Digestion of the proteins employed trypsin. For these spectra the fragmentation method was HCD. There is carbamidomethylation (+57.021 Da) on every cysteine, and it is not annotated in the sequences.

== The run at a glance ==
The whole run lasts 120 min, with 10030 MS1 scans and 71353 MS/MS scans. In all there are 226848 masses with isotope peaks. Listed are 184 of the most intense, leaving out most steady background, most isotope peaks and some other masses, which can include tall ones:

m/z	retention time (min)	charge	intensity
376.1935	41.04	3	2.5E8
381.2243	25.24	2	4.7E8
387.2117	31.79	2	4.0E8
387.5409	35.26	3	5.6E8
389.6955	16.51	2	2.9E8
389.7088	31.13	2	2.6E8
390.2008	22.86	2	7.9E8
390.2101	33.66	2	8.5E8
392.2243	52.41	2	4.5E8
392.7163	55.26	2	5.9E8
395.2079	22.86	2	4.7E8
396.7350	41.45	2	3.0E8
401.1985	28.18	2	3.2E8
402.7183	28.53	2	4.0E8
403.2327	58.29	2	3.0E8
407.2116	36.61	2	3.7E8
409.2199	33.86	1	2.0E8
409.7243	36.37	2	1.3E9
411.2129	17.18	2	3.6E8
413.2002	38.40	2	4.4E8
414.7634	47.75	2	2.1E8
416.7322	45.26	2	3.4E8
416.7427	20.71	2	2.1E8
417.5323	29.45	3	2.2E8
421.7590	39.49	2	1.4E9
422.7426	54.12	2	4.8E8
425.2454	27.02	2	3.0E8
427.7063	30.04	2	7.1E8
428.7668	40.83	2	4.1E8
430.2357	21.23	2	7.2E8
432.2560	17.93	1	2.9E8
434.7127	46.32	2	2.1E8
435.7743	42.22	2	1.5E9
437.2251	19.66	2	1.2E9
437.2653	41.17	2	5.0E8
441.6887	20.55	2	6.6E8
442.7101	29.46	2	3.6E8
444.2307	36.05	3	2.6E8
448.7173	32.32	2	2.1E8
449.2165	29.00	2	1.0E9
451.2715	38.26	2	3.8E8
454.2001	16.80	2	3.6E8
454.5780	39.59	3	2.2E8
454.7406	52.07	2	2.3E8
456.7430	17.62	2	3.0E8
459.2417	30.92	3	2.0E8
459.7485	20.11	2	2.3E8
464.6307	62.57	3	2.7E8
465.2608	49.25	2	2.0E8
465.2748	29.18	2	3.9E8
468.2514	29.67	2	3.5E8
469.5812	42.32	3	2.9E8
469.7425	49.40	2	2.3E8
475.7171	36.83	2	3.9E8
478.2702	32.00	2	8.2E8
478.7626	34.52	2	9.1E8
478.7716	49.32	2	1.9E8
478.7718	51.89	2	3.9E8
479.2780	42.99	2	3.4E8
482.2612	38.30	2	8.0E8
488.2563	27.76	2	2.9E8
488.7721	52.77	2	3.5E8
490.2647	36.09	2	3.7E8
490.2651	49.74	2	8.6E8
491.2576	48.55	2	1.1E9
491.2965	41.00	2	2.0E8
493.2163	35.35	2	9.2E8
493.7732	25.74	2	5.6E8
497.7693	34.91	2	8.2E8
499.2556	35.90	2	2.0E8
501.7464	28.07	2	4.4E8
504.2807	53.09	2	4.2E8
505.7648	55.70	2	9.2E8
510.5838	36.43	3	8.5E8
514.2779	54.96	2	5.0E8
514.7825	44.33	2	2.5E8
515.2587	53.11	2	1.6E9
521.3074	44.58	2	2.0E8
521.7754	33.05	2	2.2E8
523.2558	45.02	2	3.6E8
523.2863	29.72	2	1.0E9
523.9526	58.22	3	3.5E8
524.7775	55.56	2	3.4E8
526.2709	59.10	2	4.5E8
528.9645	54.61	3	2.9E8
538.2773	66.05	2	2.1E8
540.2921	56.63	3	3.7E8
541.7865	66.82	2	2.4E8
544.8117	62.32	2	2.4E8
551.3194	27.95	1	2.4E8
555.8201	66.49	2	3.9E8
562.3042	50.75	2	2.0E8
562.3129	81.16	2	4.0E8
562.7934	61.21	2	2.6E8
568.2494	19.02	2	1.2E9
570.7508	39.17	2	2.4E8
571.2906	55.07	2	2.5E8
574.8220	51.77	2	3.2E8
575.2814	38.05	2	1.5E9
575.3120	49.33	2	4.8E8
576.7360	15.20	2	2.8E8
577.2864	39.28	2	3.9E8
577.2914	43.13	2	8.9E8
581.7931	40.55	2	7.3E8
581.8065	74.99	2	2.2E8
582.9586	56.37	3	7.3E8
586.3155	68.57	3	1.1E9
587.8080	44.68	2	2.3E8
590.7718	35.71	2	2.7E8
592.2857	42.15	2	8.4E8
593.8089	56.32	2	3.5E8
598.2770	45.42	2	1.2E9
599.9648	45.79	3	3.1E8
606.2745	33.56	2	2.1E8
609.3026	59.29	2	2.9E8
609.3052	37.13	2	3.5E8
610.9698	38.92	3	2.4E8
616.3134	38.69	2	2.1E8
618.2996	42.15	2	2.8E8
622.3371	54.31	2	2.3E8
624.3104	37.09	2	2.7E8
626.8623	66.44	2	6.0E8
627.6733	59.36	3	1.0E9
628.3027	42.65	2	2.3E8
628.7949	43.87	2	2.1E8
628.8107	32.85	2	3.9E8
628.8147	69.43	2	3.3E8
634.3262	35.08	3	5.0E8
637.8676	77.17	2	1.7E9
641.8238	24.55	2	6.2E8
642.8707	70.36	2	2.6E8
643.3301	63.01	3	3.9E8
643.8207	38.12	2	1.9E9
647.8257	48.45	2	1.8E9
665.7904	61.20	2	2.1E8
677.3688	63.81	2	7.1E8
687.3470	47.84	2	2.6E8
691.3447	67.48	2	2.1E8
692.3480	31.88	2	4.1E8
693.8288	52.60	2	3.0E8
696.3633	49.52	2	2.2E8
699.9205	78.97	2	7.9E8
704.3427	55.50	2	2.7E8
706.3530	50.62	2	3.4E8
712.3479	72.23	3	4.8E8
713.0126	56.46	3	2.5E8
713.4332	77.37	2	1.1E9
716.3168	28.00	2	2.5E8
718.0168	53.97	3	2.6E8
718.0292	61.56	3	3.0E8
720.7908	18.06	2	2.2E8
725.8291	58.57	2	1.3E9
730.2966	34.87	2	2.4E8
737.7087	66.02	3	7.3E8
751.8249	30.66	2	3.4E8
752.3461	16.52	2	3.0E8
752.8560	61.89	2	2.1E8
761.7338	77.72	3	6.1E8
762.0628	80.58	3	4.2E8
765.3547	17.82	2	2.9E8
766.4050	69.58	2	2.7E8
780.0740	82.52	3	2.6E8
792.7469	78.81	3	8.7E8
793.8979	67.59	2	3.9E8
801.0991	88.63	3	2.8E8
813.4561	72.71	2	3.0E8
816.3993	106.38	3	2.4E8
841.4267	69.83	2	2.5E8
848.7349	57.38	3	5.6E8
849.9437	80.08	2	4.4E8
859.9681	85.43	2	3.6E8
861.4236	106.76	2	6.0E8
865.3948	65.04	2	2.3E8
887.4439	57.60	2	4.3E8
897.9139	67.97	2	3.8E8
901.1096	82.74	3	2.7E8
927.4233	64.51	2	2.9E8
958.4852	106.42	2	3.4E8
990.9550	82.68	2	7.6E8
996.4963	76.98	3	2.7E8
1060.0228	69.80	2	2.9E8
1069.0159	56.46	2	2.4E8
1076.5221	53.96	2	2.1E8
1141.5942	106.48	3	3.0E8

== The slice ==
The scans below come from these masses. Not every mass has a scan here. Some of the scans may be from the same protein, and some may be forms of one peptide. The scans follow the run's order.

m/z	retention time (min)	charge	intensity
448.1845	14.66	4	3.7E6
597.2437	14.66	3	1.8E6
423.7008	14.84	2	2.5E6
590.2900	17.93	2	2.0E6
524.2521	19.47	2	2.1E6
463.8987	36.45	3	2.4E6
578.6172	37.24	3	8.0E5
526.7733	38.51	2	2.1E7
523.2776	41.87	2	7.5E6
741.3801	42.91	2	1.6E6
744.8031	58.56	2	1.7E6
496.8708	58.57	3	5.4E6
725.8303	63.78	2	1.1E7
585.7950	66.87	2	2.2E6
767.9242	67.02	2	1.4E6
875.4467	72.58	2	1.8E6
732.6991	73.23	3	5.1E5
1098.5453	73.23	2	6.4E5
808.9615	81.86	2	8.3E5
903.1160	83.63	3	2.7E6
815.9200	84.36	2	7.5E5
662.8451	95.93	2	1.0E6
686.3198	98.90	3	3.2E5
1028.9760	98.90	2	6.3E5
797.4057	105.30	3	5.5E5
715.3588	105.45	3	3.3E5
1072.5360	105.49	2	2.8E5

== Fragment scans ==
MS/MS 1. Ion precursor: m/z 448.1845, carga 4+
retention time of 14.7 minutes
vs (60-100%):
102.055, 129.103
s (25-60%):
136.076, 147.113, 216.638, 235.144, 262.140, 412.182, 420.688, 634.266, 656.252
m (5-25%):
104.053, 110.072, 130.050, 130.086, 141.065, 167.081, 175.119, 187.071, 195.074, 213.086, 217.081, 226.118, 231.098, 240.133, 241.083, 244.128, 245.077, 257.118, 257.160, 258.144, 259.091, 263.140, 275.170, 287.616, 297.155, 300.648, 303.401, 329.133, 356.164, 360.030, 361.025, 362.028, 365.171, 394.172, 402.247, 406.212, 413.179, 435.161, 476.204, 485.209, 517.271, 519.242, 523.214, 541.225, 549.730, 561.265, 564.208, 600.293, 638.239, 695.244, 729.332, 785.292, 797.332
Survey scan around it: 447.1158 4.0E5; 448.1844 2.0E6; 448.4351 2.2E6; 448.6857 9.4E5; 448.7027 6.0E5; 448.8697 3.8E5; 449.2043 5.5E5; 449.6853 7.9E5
Plausible peptides:
1) EGKDEDEEEEGHMQK	0.90
Assignments:
102.055,a1
129.103,y1-H2O
412.182,b4-H2O
147.113,y1
656.252,b6-H2O
420.688,y7-H2O²⁺
241.083,internal-EE-H2O
130.086,y1-NH3
541.225,b5-H2O
110.072,imm(H)
485.209,y8-H2O²⁺
406.212,y3
231.098,internal-EE-CO
600.293,y5
300.648,y5²⁺
356.164,y6-H2O²⁺
258.144,y2-NH3
217.081,internal-DE-CO
245.077,internal-DE
729.332,y6
244.128,internal-KD
259.091,internal-EE
275.170,y2
549.730,y9-H2O²⁺
187.071,b2
104.053,imm(M)
297.155,b3-H2O
257.160,y2-H2O
365.171,y6²⁺
785.292,b7-H2O

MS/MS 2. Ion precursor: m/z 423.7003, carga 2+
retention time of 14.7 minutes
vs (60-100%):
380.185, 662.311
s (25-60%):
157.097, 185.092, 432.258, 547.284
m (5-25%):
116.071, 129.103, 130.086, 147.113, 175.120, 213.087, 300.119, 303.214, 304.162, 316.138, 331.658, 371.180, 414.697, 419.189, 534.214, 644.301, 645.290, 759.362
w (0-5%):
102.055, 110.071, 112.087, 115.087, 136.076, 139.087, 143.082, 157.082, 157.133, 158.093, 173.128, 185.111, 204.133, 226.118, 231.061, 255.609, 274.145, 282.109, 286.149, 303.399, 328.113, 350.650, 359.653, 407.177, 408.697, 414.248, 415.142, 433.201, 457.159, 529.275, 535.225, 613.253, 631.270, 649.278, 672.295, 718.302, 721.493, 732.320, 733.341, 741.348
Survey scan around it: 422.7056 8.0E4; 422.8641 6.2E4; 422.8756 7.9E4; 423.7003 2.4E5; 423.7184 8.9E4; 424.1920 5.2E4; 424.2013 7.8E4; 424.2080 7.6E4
Plausible peptides:
1) SPDDERK	0.90
Assignments:
380.185,y6²⁺
662.311,y5
157.097,a2
432.258,y3
185.092,b2
547.284,y4
129.103,y1-H2O
213.087,internal-PD
371.180,y6-H2O²⁺
303.214,y2
331.658,y5²⁺
759.362,y6
147.113,y1
300.119,b3
414.697,precursor-H2O²⁺
645.290,y5-NH3
644.301,y5-H2O
130.086,y1-NH3
282.109,b3-H2O
328.113,internal-PDD
102.055,imm(E)
529.275,y4-H2O
415.142,b4
613.253,internal-PDDER
414.248,y3-H2O
274.145,y4²⁺
741.348,y6-H2O
286.149,internal-ER
457.159,internal-PDDE
231.061,internal-DD
350.650,b6²⁺
112.087,imm(R-NH3)

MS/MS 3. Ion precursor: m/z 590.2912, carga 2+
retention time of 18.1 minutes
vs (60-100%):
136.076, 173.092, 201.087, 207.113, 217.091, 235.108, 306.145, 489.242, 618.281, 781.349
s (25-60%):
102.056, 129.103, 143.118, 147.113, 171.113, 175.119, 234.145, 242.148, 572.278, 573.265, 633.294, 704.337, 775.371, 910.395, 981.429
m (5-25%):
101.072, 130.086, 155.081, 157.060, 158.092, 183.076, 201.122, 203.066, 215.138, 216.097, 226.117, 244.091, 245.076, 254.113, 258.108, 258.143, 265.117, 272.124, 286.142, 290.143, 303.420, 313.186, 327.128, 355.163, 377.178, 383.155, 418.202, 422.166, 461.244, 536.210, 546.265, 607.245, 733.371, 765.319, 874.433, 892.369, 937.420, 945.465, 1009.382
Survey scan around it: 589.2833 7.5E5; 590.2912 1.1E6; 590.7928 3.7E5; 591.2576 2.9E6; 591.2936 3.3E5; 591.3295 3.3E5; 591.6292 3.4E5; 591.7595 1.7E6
Plausible peptides:
1) AYAVAASGNNNK	0.99
Assignments:
306.145,b3
235.108,b2
207.113,a2
136.076,imm(Y)
489.242,y4
775.371,y8
704.337,y7
129.103,y1-H2O
147.113,y1
633.294,y6
242.148,internal-AVA
874.433,y9
216.097,internal-ASG
945.465,y10
130.086,y1-NH3
313.186,internal-AVAA
546.265,y5

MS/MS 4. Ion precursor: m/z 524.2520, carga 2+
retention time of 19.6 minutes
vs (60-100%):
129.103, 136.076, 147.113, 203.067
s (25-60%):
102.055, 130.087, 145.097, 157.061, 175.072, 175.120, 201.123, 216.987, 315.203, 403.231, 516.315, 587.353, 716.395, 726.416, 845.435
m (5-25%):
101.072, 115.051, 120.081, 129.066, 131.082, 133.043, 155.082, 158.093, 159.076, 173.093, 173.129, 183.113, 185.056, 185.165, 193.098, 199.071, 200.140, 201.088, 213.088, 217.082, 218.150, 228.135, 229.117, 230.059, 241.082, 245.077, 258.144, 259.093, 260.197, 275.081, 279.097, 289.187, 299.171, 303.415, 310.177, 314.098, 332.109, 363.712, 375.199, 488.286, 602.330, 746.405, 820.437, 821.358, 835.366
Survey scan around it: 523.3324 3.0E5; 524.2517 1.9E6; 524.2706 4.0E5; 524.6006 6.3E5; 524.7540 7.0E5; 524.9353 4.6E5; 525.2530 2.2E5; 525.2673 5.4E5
Plausible peptides:
1) SDEEAINAAK	0.99
Assignments:
129.103,y1-H2O
203.067,b2
147.113,y1
175.072,a2
587.353,y6
403.231,y4
716.395,y7
201.123,y2-NH3
516.315,y5
102.055,imm(E)
845.435,y8
130.087,y1-NH3
218.150,y2
200.140,y2-H2O
332.109,b3
289.187,y3
314.098,b3-H2O
185.056,b2-H2O
299.171,internal-AIN

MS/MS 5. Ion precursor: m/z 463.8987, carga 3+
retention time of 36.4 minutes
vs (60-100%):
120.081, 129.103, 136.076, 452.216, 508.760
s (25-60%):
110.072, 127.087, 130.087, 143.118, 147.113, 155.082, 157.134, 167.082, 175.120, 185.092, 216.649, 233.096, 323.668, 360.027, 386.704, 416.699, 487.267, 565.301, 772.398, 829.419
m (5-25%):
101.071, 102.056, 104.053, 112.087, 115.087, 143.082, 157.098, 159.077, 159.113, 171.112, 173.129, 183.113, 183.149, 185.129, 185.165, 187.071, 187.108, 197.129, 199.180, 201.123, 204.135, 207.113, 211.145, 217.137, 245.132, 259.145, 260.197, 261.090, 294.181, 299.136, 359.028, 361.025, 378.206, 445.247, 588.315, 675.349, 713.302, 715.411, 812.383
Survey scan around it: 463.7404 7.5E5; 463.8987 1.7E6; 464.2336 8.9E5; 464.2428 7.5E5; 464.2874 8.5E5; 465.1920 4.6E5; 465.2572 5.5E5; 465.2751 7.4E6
Plausible peptides:
1) EMILAEN(+0.98)AEGRR	0.95
Assignments:
508.760,y9²⁺
452.216,y8²⁺
175.120,y1
233.096,a2
565.301,y10²⁺
416.699,y7²⁺
261.090,b2
102.056,a1
104.053,imm(M)
588.315,y5
259.145,y4²⁺
112.087,imm(R-NH3)

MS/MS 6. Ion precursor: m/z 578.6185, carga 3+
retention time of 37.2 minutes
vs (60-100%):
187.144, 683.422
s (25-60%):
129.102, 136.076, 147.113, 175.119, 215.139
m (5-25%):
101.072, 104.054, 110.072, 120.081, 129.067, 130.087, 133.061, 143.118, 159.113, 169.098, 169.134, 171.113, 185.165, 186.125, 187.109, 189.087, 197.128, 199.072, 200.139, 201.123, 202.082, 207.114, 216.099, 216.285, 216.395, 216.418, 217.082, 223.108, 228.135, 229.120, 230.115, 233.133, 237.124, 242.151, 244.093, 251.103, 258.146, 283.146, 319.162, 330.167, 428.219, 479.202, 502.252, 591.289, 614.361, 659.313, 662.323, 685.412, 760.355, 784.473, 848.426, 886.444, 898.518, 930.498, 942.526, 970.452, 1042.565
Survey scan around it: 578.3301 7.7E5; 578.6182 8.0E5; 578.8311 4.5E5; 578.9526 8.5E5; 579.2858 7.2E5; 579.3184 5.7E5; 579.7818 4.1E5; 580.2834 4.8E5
Plausible peptides:
1) TISYAESHDQALVGDK	0.60
Assignments:
187.144,a2
136.076,imm(Y)
129.102,y1-H2O
147.113,y1
215.139,b2
319.162,y3
197.128,b2-H2O
101.072,imm(Q)
130.087,y1-NH3
760.355,y14²⁺
110.072,imm(H)

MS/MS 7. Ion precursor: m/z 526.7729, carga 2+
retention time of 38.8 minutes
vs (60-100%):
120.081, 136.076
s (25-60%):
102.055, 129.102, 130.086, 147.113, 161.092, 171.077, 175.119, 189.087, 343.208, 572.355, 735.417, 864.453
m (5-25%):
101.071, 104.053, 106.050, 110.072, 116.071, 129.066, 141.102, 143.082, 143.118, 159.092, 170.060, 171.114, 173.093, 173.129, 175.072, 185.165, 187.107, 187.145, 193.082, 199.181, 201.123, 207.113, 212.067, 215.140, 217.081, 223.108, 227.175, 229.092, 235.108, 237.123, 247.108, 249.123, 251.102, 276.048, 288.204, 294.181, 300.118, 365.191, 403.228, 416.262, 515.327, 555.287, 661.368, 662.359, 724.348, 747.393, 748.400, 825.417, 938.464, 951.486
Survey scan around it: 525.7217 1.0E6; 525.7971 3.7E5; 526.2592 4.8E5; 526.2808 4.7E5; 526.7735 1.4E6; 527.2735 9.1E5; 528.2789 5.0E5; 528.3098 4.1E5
Plausible peptides:
1) TSEYGVQLR	0.99
Assignments:
136.076,imm(Y)
175.119,y1
572.355,y5
735.417,y6
102.055,imm(E)
189.087,b2
864.453,y7
171.077,b2-H2O
161.092,a2
101.071,imm(Q)
300.118,b3-H2O
416.262,y3
951.486,y8
288.204,y2
515.327,y4

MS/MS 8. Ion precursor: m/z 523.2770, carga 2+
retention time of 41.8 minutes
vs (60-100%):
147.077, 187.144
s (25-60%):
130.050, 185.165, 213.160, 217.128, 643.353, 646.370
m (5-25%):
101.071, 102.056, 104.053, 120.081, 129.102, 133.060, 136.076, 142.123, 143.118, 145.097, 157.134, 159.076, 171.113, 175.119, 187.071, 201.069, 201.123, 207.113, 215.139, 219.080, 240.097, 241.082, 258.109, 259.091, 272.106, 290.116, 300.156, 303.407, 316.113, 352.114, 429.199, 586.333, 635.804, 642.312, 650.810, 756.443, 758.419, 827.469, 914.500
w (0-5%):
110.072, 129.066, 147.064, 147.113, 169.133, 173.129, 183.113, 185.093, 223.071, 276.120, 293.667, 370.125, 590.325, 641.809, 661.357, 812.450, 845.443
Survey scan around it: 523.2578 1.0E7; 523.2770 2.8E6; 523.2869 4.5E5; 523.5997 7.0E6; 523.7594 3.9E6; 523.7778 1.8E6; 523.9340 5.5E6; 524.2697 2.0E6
Plausible peptides:
1) MSALGPGGLSR	0.99
Assignments:
643.353,y7
272.106,b3-H2O
586.333,y6
290.116,b3
104.053,imm(M)
756.443,y8
175.119,y1
201.069,b2-H2O
219.080,b2
827.469,y9
914.500,y10
293.667,y6²⁺

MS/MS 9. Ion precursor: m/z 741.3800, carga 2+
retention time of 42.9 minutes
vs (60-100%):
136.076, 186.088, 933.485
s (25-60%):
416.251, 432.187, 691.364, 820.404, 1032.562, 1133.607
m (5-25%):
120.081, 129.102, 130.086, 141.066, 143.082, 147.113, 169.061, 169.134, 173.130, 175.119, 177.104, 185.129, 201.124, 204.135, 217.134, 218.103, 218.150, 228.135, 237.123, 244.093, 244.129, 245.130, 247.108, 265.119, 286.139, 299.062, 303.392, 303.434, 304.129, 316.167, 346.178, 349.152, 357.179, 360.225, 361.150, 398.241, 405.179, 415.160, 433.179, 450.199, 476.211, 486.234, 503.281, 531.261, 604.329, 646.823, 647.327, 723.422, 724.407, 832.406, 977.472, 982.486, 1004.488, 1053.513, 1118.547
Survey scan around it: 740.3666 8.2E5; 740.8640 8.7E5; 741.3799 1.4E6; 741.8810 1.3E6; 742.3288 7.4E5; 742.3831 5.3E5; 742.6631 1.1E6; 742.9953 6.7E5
Plausible peptides:
1) ANYTVLESTSPTAK	0.99
Assignments:
933.485,y9
186.088,b2
136.076,imm(Y)
416.251,y4
820.404,y8
432.187,b4-H2O
691.364,y7
1032.562,y10
1133.607,y11
503.281,y5
147.113,y1
286.139,internal-TSP
129.102,y1-H2O
531.261,b5-H2O
349.152,b3
201.124,y2-NH3
218.150,y2
169.061,b2-NH3
450.199,b4
604.329,y6
265.119,internal-YT
247.108,internal-YT-H2O
237.123,internal-YT-CO
357.179,internal-SPTA
398.241,y4-H2O
130.086,y1-NH3

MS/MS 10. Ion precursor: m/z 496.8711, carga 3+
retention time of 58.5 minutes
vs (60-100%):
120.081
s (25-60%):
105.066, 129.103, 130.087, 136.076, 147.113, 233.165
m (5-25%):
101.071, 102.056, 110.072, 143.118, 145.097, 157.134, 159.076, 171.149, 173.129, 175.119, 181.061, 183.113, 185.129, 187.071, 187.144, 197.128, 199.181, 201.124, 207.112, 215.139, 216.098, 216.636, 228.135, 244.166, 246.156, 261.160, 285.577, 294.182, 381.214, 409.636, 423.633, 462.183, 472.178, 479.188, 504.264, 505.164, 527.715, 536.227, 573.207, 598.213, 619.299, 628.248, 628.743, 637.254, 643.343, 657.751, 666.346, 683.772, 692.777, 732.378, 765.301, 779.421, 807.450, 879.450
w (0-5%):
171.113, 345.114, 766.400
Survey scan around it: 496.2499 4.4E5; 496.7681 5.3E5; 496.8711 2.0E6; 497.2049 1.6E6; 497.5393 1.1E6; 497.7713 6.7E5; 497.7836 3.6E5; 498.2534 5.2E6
Plausible peptides:
1) SQSDNFEYVSFK and a calcium ion in place of two protons (+37.947 Da), position not fixed by the fragments	0.90
Assignments:
120.081,imm(F)
136.076,imm(Y)
129.103,y1-H2O
147.113,y1
130.087,y1-NH3
637.254,y10²⁺
628.743,y10-NH3²⁺
628.248,y10-H2O²⁺
216.098,b2
692.777,y11-NH3²⁺
536.227,y8²⁺
381.214,y3
294.182,y2
101.071,imm(Q)
527.715,y8-NH3²⁺
643.343,y5

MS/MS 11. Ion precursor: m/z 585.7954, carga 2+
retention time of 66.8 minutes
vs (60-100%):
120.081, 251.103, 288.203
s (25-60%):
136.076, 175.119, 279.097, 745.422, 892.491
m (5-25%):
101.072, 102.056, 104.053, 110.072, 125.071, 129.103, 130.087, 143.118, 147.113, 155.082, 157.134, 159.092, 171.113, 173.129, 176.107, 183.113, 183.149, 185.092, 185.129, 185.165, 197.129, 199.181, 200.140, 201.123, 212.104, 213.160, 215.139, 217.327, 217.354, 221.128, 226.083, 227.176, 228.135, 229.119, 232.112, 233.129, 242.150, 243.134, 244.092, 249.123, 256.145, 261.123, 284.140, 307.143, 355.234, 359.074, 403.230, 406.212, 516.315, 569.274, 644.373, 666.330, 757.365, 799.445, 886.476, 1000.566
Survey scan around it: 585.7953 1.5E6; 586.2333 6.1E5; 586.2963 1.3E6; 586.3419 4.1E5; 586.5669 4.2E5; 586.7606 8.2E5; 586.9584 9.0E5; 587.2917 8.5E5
Plausible peptides:
1) DYFTQIDIR	0.99
Assignments:
120.081,imm(F)
251.103,a2
288.203,y2
136.076,imm(Y)
745.422,y6
892.491,y7
279.097,b2
175.119,y1
644.373,y5
101.072,imm(Q)
221.128,internal-FT-CO
201.123,internal-ID-CO
516.315,y4
249.123,internal-FT
403.230,y3
229.119,internal-ID
242.150,internal-QI

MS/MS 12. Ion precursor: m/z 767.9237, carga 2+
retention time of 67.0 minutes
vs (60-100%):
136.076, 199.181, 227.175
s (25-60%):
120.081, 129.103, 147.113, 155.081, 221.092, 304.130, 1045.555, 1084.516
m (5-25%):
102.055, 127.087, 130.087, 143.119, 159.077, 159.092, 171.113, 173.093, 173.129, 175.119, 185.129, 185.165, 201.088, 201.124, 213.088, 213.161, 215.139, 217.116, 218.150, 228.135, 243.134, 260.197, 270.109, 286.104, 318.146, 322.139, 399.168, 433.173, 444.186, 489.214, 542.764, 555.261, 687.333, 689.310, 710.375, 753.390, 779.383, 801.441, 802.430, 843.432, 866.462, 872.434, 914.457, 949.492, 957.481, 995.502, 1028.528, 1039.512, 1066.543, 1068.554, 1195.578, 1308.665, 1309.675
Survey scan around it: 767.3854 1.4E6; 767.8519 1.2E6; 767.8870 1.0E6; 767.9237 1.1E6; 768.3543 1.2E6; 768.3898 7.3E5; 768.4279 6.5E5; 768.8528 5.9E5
Plausible peptides:
1) IIIEAEGVSYEIAK	0.99
Assignments:
136.076,imm(Y)
199.181,a2
227.175,b2
129.103,y1-H2O
147.113,y1
1066.543,y10
1195.578,y11
866.462,y8
710.375,y6
102.055,imm(E)
130.087,y1-NH3
1309.675,y12 isotope
201.124,y2-NH3
995.502,y9
1308.665,y12
218.150,y2

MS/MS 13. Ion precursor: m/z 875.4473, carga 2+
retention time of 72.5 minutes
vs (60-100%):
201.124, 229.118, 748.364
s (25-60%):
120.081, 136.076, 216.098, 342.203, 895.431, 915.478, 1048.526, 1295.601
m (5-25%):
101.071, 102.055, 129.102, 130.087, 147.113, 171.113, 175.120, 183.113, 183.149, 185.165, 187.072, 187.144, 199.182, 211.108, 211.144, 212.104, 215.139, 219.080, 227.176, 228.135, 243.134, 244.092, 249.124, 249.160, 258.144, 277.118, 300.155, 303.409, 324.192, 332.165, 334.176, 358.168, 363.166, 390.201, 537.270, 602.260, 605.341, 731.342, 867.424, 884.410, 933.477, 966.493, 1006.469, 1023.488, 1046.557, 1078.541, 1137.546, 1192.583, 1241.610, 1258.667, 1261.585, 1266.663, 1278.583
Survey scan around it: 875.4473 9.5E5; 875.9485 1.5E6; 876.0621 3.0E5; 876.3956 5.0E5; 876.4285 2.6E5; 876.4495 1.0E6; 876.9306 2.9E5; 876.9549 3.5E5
Plausible peptides:
1) EVLLGTNQFPNFNEK	0.99
Assignments:
229.118,b2
748.364,y6
201.124,a2
216.098,internal-TN
342.203,b3
895.431,y7
120.081,imm(F)
1295.601,y11
129.102,y1-H2O
324.192,b3-H2O
147.113,y1
199.182,internal-LL-CO
390.201,y3
171.113,internal-LG
602.260,internal-PNFNE
130.087,y1-NH3
211.108,b2-H2O
731.342,y6-NH3
1137.546,y9
244.092,internal-NE
227.176,internal-LL
102.055,a1
258.144,y2-H2O
537.270,y4
212.104,internal-PN
1278.583,y11-NH3
1023.488,y8
101.071,imm(Q)
1006.469,y8-NH3

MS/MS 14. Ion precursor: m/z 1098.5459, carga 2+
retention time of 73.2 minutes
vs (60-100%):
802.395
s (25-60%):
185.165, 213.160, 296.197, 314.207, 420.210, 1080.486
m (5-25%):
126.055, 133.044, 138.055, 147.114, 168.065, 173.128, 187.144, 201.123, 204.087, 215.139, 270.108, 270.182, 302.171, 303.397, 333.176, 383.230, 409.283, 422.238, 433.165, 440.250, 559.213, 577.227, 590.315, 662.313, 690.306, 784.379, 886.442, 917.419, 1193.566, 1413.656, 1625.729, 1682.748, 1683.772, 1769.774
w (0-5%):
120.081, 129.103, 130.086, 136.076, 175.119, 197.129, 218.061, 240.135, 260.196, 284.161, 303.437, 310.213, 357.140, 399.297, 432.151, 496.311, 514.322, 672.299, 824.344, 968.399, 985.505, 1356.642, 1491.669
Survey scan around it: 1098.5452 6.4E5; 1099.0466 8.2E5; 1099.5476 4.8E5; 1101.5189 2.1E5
Plausible peptides:
1) VITISGPDGYIYDPDGISGEK	0.99
Assignments:
802.395,y8
314.207,b3
296.197,b3-H2O
1080.486,y10
213.160,b2
185.165,a2
420.210,y4
590.315,y6
917.419,y9
1193.566,y11
187.144,internal-IT-CO
409.283,b4-H2O
1769.774,y17
1682.748,y16
302.171,internal-TIS
215.139,internal-IT
1625.729,y15
147.114,y1
1413.656,y13
201.123,internal-IS
270.108,internal-GPD
333.176,y3
173.128,internal-IS-CO
784.379,y8-H2O
284.161,internal-TIS-H2O
514.322,b5
129.103,y1-H2O
197.129,internal-IT-H2O
357.140,internal-SGPD
136.076,imm(Y)
496.311,b5-H2O
130.086,y1-NH3
985.505,b10-H2O
1356.642,y12

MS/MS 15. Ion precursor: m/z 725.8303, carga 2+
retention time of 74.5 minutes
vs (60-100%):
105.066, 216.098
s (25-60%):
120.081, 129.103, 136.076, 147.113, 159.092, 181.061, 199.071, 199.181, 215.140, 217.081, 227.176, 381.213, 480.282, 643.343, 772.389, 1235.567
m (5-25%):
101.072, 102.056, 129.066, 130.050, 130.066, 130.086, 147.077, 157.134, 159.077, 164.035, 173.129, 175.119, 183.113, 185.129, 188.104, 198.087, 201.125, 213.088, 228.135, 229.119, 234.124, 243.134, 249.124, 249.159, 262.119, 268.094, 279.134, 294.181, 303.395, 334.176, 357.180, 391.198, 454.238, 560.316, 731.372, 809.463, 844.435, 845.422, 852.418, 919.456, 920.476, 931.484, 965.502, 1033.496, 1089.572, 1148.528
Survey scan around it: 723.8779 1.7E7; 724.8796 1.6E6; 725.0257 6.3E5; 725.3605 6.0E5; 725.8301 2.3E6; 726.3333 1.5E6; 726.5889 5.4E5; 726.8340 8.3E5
Against scan 10, this peptide measures about 37.95 Da lighter. Shared peaks include scan 10's b2, y1, y2, y3 and y5.
Plausible peptides:
1) SQSDNFEYVSFK	0.99
Assignments:
216.098,b2
136.076,imm(Y)
381.213,y3
120.081,imm(F)
1235.567,y10
129.103,y1-H2O
147.113,y1
772.389,y6
199.071,b2-NH3
643.343,y5
480.282,y4
102.056,imm(E)
130.086,y1-NH3
294.181,y2
1033.496,y8
919.456,y7
101.072,imm(Q)
1148.528,y9
188.104,a2
334.176,internal-VSF
198.087,b2-H2O

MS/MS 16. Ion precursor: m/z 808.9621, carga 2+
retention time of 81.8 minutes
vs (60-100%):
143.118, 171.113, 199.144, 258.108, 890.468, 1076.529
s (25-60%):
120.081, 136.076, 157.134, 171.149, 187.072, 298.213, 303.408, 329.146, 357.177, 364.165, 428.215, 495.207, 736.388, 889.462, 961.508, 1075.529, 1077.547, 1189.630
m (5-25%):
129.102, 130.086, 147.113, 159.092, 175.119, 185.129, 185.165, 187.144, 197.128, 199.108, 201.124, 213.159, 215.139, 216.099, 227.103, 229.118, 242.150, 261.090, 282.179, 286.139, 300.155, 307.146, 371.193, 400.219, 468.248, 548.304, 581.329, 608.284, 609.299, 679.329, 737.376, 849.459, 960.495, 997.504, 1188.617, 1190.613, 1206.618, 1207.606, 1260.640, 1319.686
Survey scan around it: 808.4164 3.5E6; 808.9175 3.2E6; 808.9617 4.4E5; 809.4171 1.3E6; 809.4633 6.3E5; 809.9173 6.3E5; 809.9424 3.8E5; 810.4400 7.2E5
Plausible peptides: none found

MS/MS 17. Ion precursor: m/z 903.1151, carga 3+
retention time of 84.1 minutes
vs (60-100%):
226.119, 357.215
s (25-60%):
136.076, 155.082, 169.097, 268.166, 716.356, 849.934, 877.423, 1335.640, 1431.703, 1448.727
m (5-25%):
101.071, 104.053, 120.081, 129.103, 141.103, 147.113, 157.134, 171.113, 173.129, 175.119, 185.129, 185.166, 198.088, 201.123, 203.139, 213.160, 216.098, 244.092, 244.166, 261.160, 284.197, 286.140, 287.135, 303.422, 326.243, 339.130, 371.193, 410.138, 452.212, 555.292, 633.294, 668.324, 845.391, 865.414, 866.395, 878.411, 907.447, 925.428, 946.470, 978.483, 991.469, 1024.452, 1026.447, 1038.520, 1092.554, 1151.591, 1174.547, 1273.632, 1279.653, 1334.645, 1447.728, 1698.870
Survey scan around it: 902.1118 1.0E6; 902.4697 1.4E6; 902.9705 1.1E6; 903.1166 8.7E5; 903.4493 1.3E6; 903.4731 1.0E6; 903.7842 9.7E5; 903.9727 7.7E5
Plausible peptides: unknown

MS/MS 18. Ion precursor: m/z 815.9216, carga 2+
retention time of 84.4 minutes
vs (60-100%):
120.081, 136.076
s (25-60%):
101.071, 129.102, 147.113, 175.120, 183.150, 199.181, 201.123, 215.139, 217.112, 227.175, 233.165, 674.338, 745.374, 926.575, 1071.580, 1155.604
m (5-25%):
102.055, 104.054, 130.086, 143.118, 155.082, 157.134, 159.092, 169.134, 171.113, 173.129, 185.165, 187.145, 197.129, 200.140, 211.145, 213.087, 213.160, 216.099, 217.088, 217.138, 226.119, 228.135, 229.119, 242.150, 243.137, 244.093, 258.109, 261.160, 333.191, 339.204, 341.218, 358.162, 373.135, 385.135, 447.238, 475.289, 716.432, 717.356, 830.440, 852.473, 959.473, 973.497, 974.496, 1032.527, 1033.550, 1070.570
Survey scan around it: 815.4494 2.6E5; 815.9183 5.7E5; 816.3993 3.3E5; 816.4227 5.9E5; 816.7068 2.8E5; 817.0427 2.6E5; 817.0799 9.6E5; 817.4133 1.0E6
Plausible peptides:
1) ILNEEVQNMINKW	0.90
Assignments:
199.181,a2
674.338,y5-NH3
227.175,b2
101.071,imm(Q)
104.054,imm(M)
333.191,y2
102.055,imm(E)
1032.527,y8
447.238,y3
159.092,imm(W)
341.218,b3

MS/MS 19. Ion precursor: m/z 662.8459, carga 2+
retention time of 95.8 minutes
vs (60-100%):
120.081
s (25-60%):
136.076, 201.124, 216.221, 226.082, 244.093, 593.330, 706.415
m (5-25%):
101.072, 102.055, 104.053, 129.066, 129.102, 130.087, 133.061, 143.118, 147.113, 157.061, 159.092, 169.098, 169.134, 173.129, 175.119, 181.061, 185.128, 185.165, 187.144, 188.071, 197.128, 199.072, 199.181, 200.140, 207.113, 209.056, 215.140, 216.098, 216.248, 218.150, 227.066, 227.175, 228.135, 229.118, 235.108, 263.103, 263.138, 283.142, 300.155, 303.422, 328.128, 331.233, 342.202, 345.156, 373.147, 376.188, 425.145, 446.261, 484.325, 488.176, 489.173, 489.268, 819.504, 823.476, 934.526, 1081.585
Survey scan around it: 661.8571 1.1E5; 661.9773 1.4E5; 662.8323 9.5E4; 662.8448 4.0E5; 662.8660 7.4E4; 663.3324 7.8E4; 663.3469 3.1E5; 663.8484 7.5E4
Plausible peptides:
1) ENFDLLFS(+27.99)LAK	0.90
Assignments:
120.081,imm(F)
201.124,y2-NH3
706.415,y6
226.082,b2-H2O
593.330,y5
244.093,b2
147.113,y1
129.102,y1-H2O
1081.585,y9
934.526,y8
488.176,b4-H2O
229.118,internal-DL
376.188,internal-FDL
218.150,y2
263.103,internal-FD
102.055,a1
819.504,y7
446.261,y4
373.147,b3-H2O
331.233,y3
130.087,y1-NH3
199.181,internal-LL-CO
216.098,a2
342.202,internal-DLL
185.128,internal-LA
200.140,y2-H2O
235.108,internal-FD-CO
227.066,b2-NH3
300.155,internal-S(+27.99)LA
227.175,internal-LL
489.268,internal-FDLL

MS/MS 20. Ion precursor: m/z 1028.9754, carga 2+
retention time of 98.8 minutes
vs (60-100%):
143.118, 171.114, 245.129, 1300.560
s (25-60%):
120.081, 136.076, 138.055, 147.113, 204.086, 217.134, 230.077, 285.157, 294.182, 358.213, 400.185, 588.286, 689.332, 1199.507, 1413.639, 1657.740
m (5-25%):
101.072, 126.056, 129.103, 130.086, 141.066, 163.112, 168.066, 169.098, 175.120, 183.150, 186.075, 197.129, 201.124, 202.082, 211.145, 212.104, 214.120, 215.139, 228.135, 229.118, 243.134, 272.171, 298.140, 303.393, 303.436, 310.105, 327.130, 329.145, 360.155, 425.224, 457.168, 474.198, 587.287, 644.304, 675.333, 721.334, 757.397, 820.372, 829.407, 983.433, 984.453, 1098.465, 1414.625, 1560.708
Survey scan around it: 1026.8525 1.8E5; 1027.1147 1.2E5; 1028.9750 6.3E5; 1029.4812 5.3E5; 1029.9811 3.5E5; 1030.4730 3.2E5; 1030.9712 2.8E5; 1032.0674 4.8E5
Plausible peptides:
1) AVNDPFITTDYMTYMFK	0.99
Assignments:
143.118,a2
1300.560,y10
171.114,b2
245.129,internal-PF
120.081,imm(F)
217.134,internal-PF-CO
400.185,b4
230.077,internal-ND
136.076,imm(Y)
147.113,y1
294.182,y2
1199.507,y9
285.157,b3
1657.740,y13
689.332,y5
1413.639,y11
588.286,y4
358.213,internal-PFI
983.433,y7
360.155,internal-DPF
1098.465,y8
129.103,y1-H2O
820.372,y6
425.224,y3
757.397,b7
214.120,internal-VN
130.086,y1-NH3
644.304,b6
329.145,internal-VND
327.130,internal-NDP
1560.708,y12
202.082,internal-ND-CO
984.453,y16-H2O²⁺
215.139,internal-IT
474.198,internal-NDPF
197.129,internal-IT-H2O
675.333,internal-PFITTD

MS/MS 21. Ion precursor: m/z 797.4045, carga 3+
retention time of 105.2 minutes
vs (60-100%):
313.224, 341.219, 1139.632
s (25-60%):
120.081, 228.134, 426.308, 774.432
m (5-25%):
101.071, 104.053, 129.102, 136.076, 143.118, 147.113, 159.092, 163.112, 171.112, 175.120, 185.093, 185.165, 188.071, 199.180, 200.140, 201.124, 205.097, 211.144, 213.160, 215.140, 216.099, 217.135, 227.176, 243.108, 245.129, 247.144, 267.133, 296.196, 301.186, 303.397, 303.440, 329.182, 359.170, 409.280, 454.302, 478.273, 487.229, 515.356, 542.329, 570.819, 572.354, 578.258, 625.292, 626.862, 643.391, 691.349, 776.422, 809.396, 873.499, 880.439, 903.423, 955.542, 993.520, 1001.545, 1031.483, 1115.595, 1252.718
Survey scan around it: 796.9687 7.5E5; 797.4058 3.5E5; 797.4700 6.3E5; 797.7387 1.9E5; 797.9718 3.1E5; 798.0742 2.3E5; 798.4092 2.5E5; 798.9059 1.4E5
Plausible peptides:
1) IPFFADPDQPFNQVMANVALR	0.99
Assignments:
774.432,y7
120.081,imm(F)
873.499,y8
1031.483,b9
691.349,b6
175.120,y1
643.391,y6
487.229,internal-QPFN
211.144,b2
1001.545,y9
359.170,internal-PFN
1115.595,y10
101.071,imm(Q)
578.258,internal-PFFAD
903.423,b8
572.354,y5
104.053,imm(M)

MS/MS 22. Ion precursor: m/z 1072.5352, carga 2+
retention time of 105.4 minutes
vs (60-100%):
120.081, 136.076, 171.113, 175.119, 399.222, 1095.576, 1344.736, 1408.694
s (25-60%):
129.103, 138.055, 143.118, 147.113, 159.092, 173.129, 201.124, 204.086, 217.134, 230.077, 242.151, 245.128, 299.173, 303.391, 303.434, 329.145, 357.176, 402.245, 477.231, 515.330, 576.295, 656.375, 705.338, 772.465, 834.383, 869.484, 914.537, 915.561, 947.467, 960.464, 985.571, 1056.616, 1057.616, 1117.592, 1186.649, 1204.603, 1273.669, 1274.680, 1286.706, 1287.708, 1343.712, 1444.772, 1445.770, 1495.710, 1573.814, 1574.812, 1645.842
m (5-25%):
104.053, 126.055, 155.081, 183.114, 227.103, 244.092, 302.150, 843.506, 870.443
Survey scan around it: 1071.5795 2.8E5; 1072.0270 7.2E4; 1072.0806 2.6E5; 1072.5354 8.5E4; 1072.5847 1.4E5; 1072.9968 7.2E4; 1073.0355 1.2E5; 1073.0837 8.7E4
Plausible peptides:
1) VTFGPFSGFSGIIEEVNSEK	0.99
Assignments:
120.081,imm(F)
1408.694,y13
201.124,b2
947.467,y8
477.231,y4
1204.603,y11
1495.710,y14
834.383,y7
129.103,y1-H2O
576.295,y5
147.113,y1
173.129,a2
1117.592,y10
705.338,y6
870.443,y16²⁺
302.150,internal-FGP
183.114,b2-H2O
Probable co-eluting peptide: AVLDVAETGTEAAAATGVIGGIR, 2+, precursor 1071.58. Ions: b2 171.113, y1 175.119, b4 399.222, y4 402.245, y5 515.330, y8 772.465, y9 843.506, y10 914.537, y12 1056.616, y14 1286.706, y16 1444.772, y17 1573.814

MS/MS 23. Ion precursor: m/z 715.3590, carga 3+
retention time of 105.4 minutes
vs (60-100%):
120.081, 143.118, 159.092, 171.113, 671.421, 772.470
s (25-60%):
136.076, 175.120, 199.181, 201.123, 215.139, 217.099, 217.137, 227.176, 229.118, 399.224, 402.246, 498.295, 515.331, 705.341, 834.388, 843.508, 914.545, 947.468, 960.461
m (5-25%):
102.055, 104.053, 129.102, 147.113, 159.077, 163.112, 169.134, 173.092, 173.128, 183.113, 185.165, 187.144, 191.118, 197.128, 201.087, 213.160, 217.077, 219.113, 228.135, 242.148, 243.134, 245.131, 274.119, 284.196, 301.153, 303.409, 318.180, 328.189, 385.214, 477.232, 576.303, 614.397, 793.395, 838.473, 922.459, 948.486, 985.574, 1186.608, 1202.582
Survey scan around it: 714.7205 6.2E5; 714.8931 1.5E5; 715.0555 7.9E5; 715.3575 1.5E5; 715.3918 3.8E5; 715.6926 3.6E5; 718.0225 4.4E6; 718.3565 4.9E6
Same neutral mass as scan 22, at another charge and at about the same time. Shared peaks include that scan's b2, y1, y4, y5, y6, y7 and y8.
Plausible peptides:
1) VTFGPFSGFSGIIEEVNSEK	0.90
Assignments:
120.081,imm(F)
834.388,y7
947.468,y8
201.123,b2
705.341,y6
147.113,y1
129.102,y1-H2O
173.128,a2
102.055,imm(E)
1186.608,y11-H2O
173.092,y3-H2O²⁺
477.232,y4
922.459,b9-H2O
793.395,b8
576.303,y5
183.113,b2-H2O
Probable co-eluting peptide: AVLDVAETGTEAAAATGVIGGIR, 3+, precursor 714.72. Ions: b2 171.113, y1 175.120, b3 284.196, b4 399.224, y4 402.246, b5 498.295, y5 515.331, y6 614.397, y7 671.421, y8 772.470, y9 843.508, y10 914.545

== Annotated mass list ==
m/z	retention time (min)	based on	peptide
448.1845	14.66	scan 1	EGKDEDEEEEGHMQK
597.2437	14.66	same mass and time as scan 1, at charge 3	EGKDEDEEEEGHMQK
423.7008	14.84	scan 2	SPDDERK
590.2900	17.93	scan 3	AYAVAASGNNNK
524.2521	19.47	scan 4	SDEEAINAAK
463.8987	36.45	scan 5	EMILAEN(+0.98)AEGRR
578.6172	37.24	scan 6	TISYAESHDQALVGDK (uncertain)
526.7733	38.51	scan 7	TSEYGVQLR
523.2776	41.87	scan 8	MSALGPGGLSR
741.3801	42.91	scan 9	ANYTVLESTSPTAK
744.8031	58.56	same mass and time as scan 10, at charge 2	SQSDNFEYVSFK + a calcium ion in place of two protons (+37.947 Da) (site open)
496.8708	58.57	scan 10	SQSDNFEYVSFK, carrying a calcium ion in place of two protons (+37.947 Da) at an undetermined site
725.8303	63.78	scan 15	SQSDNFEYVSFK
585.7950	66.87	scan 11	DYFTQIDIR
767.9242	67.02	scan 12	IIIEAEGVSYEIAK
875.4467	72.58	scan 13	EVLLGTNQFPNFNEK
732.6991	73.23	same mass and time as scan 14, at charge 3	VITISGPDGYIYDPDGISGEK
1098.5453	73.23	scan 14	VITISGPDGYIYDPDGISGEK
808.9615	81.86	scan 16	not assigned
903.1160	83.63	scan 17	not assigned
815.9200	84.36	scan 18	ILNEEVQNMINKW
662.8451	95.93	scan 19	ENFDLLFS(+27.99)LAK
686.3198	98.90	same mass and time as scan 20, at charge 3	AVNDPFITTDYMTYMFK
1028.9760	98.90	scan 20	AVNDPFITTDYMTYMFK
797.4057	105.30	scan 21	IPFFADPDQPFNQVMANVALR
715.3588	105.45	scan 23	VTFGPFSGFSGIIEEVNSEK
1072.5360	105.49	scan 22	VTFGPFSGFSGIIEEVNSEK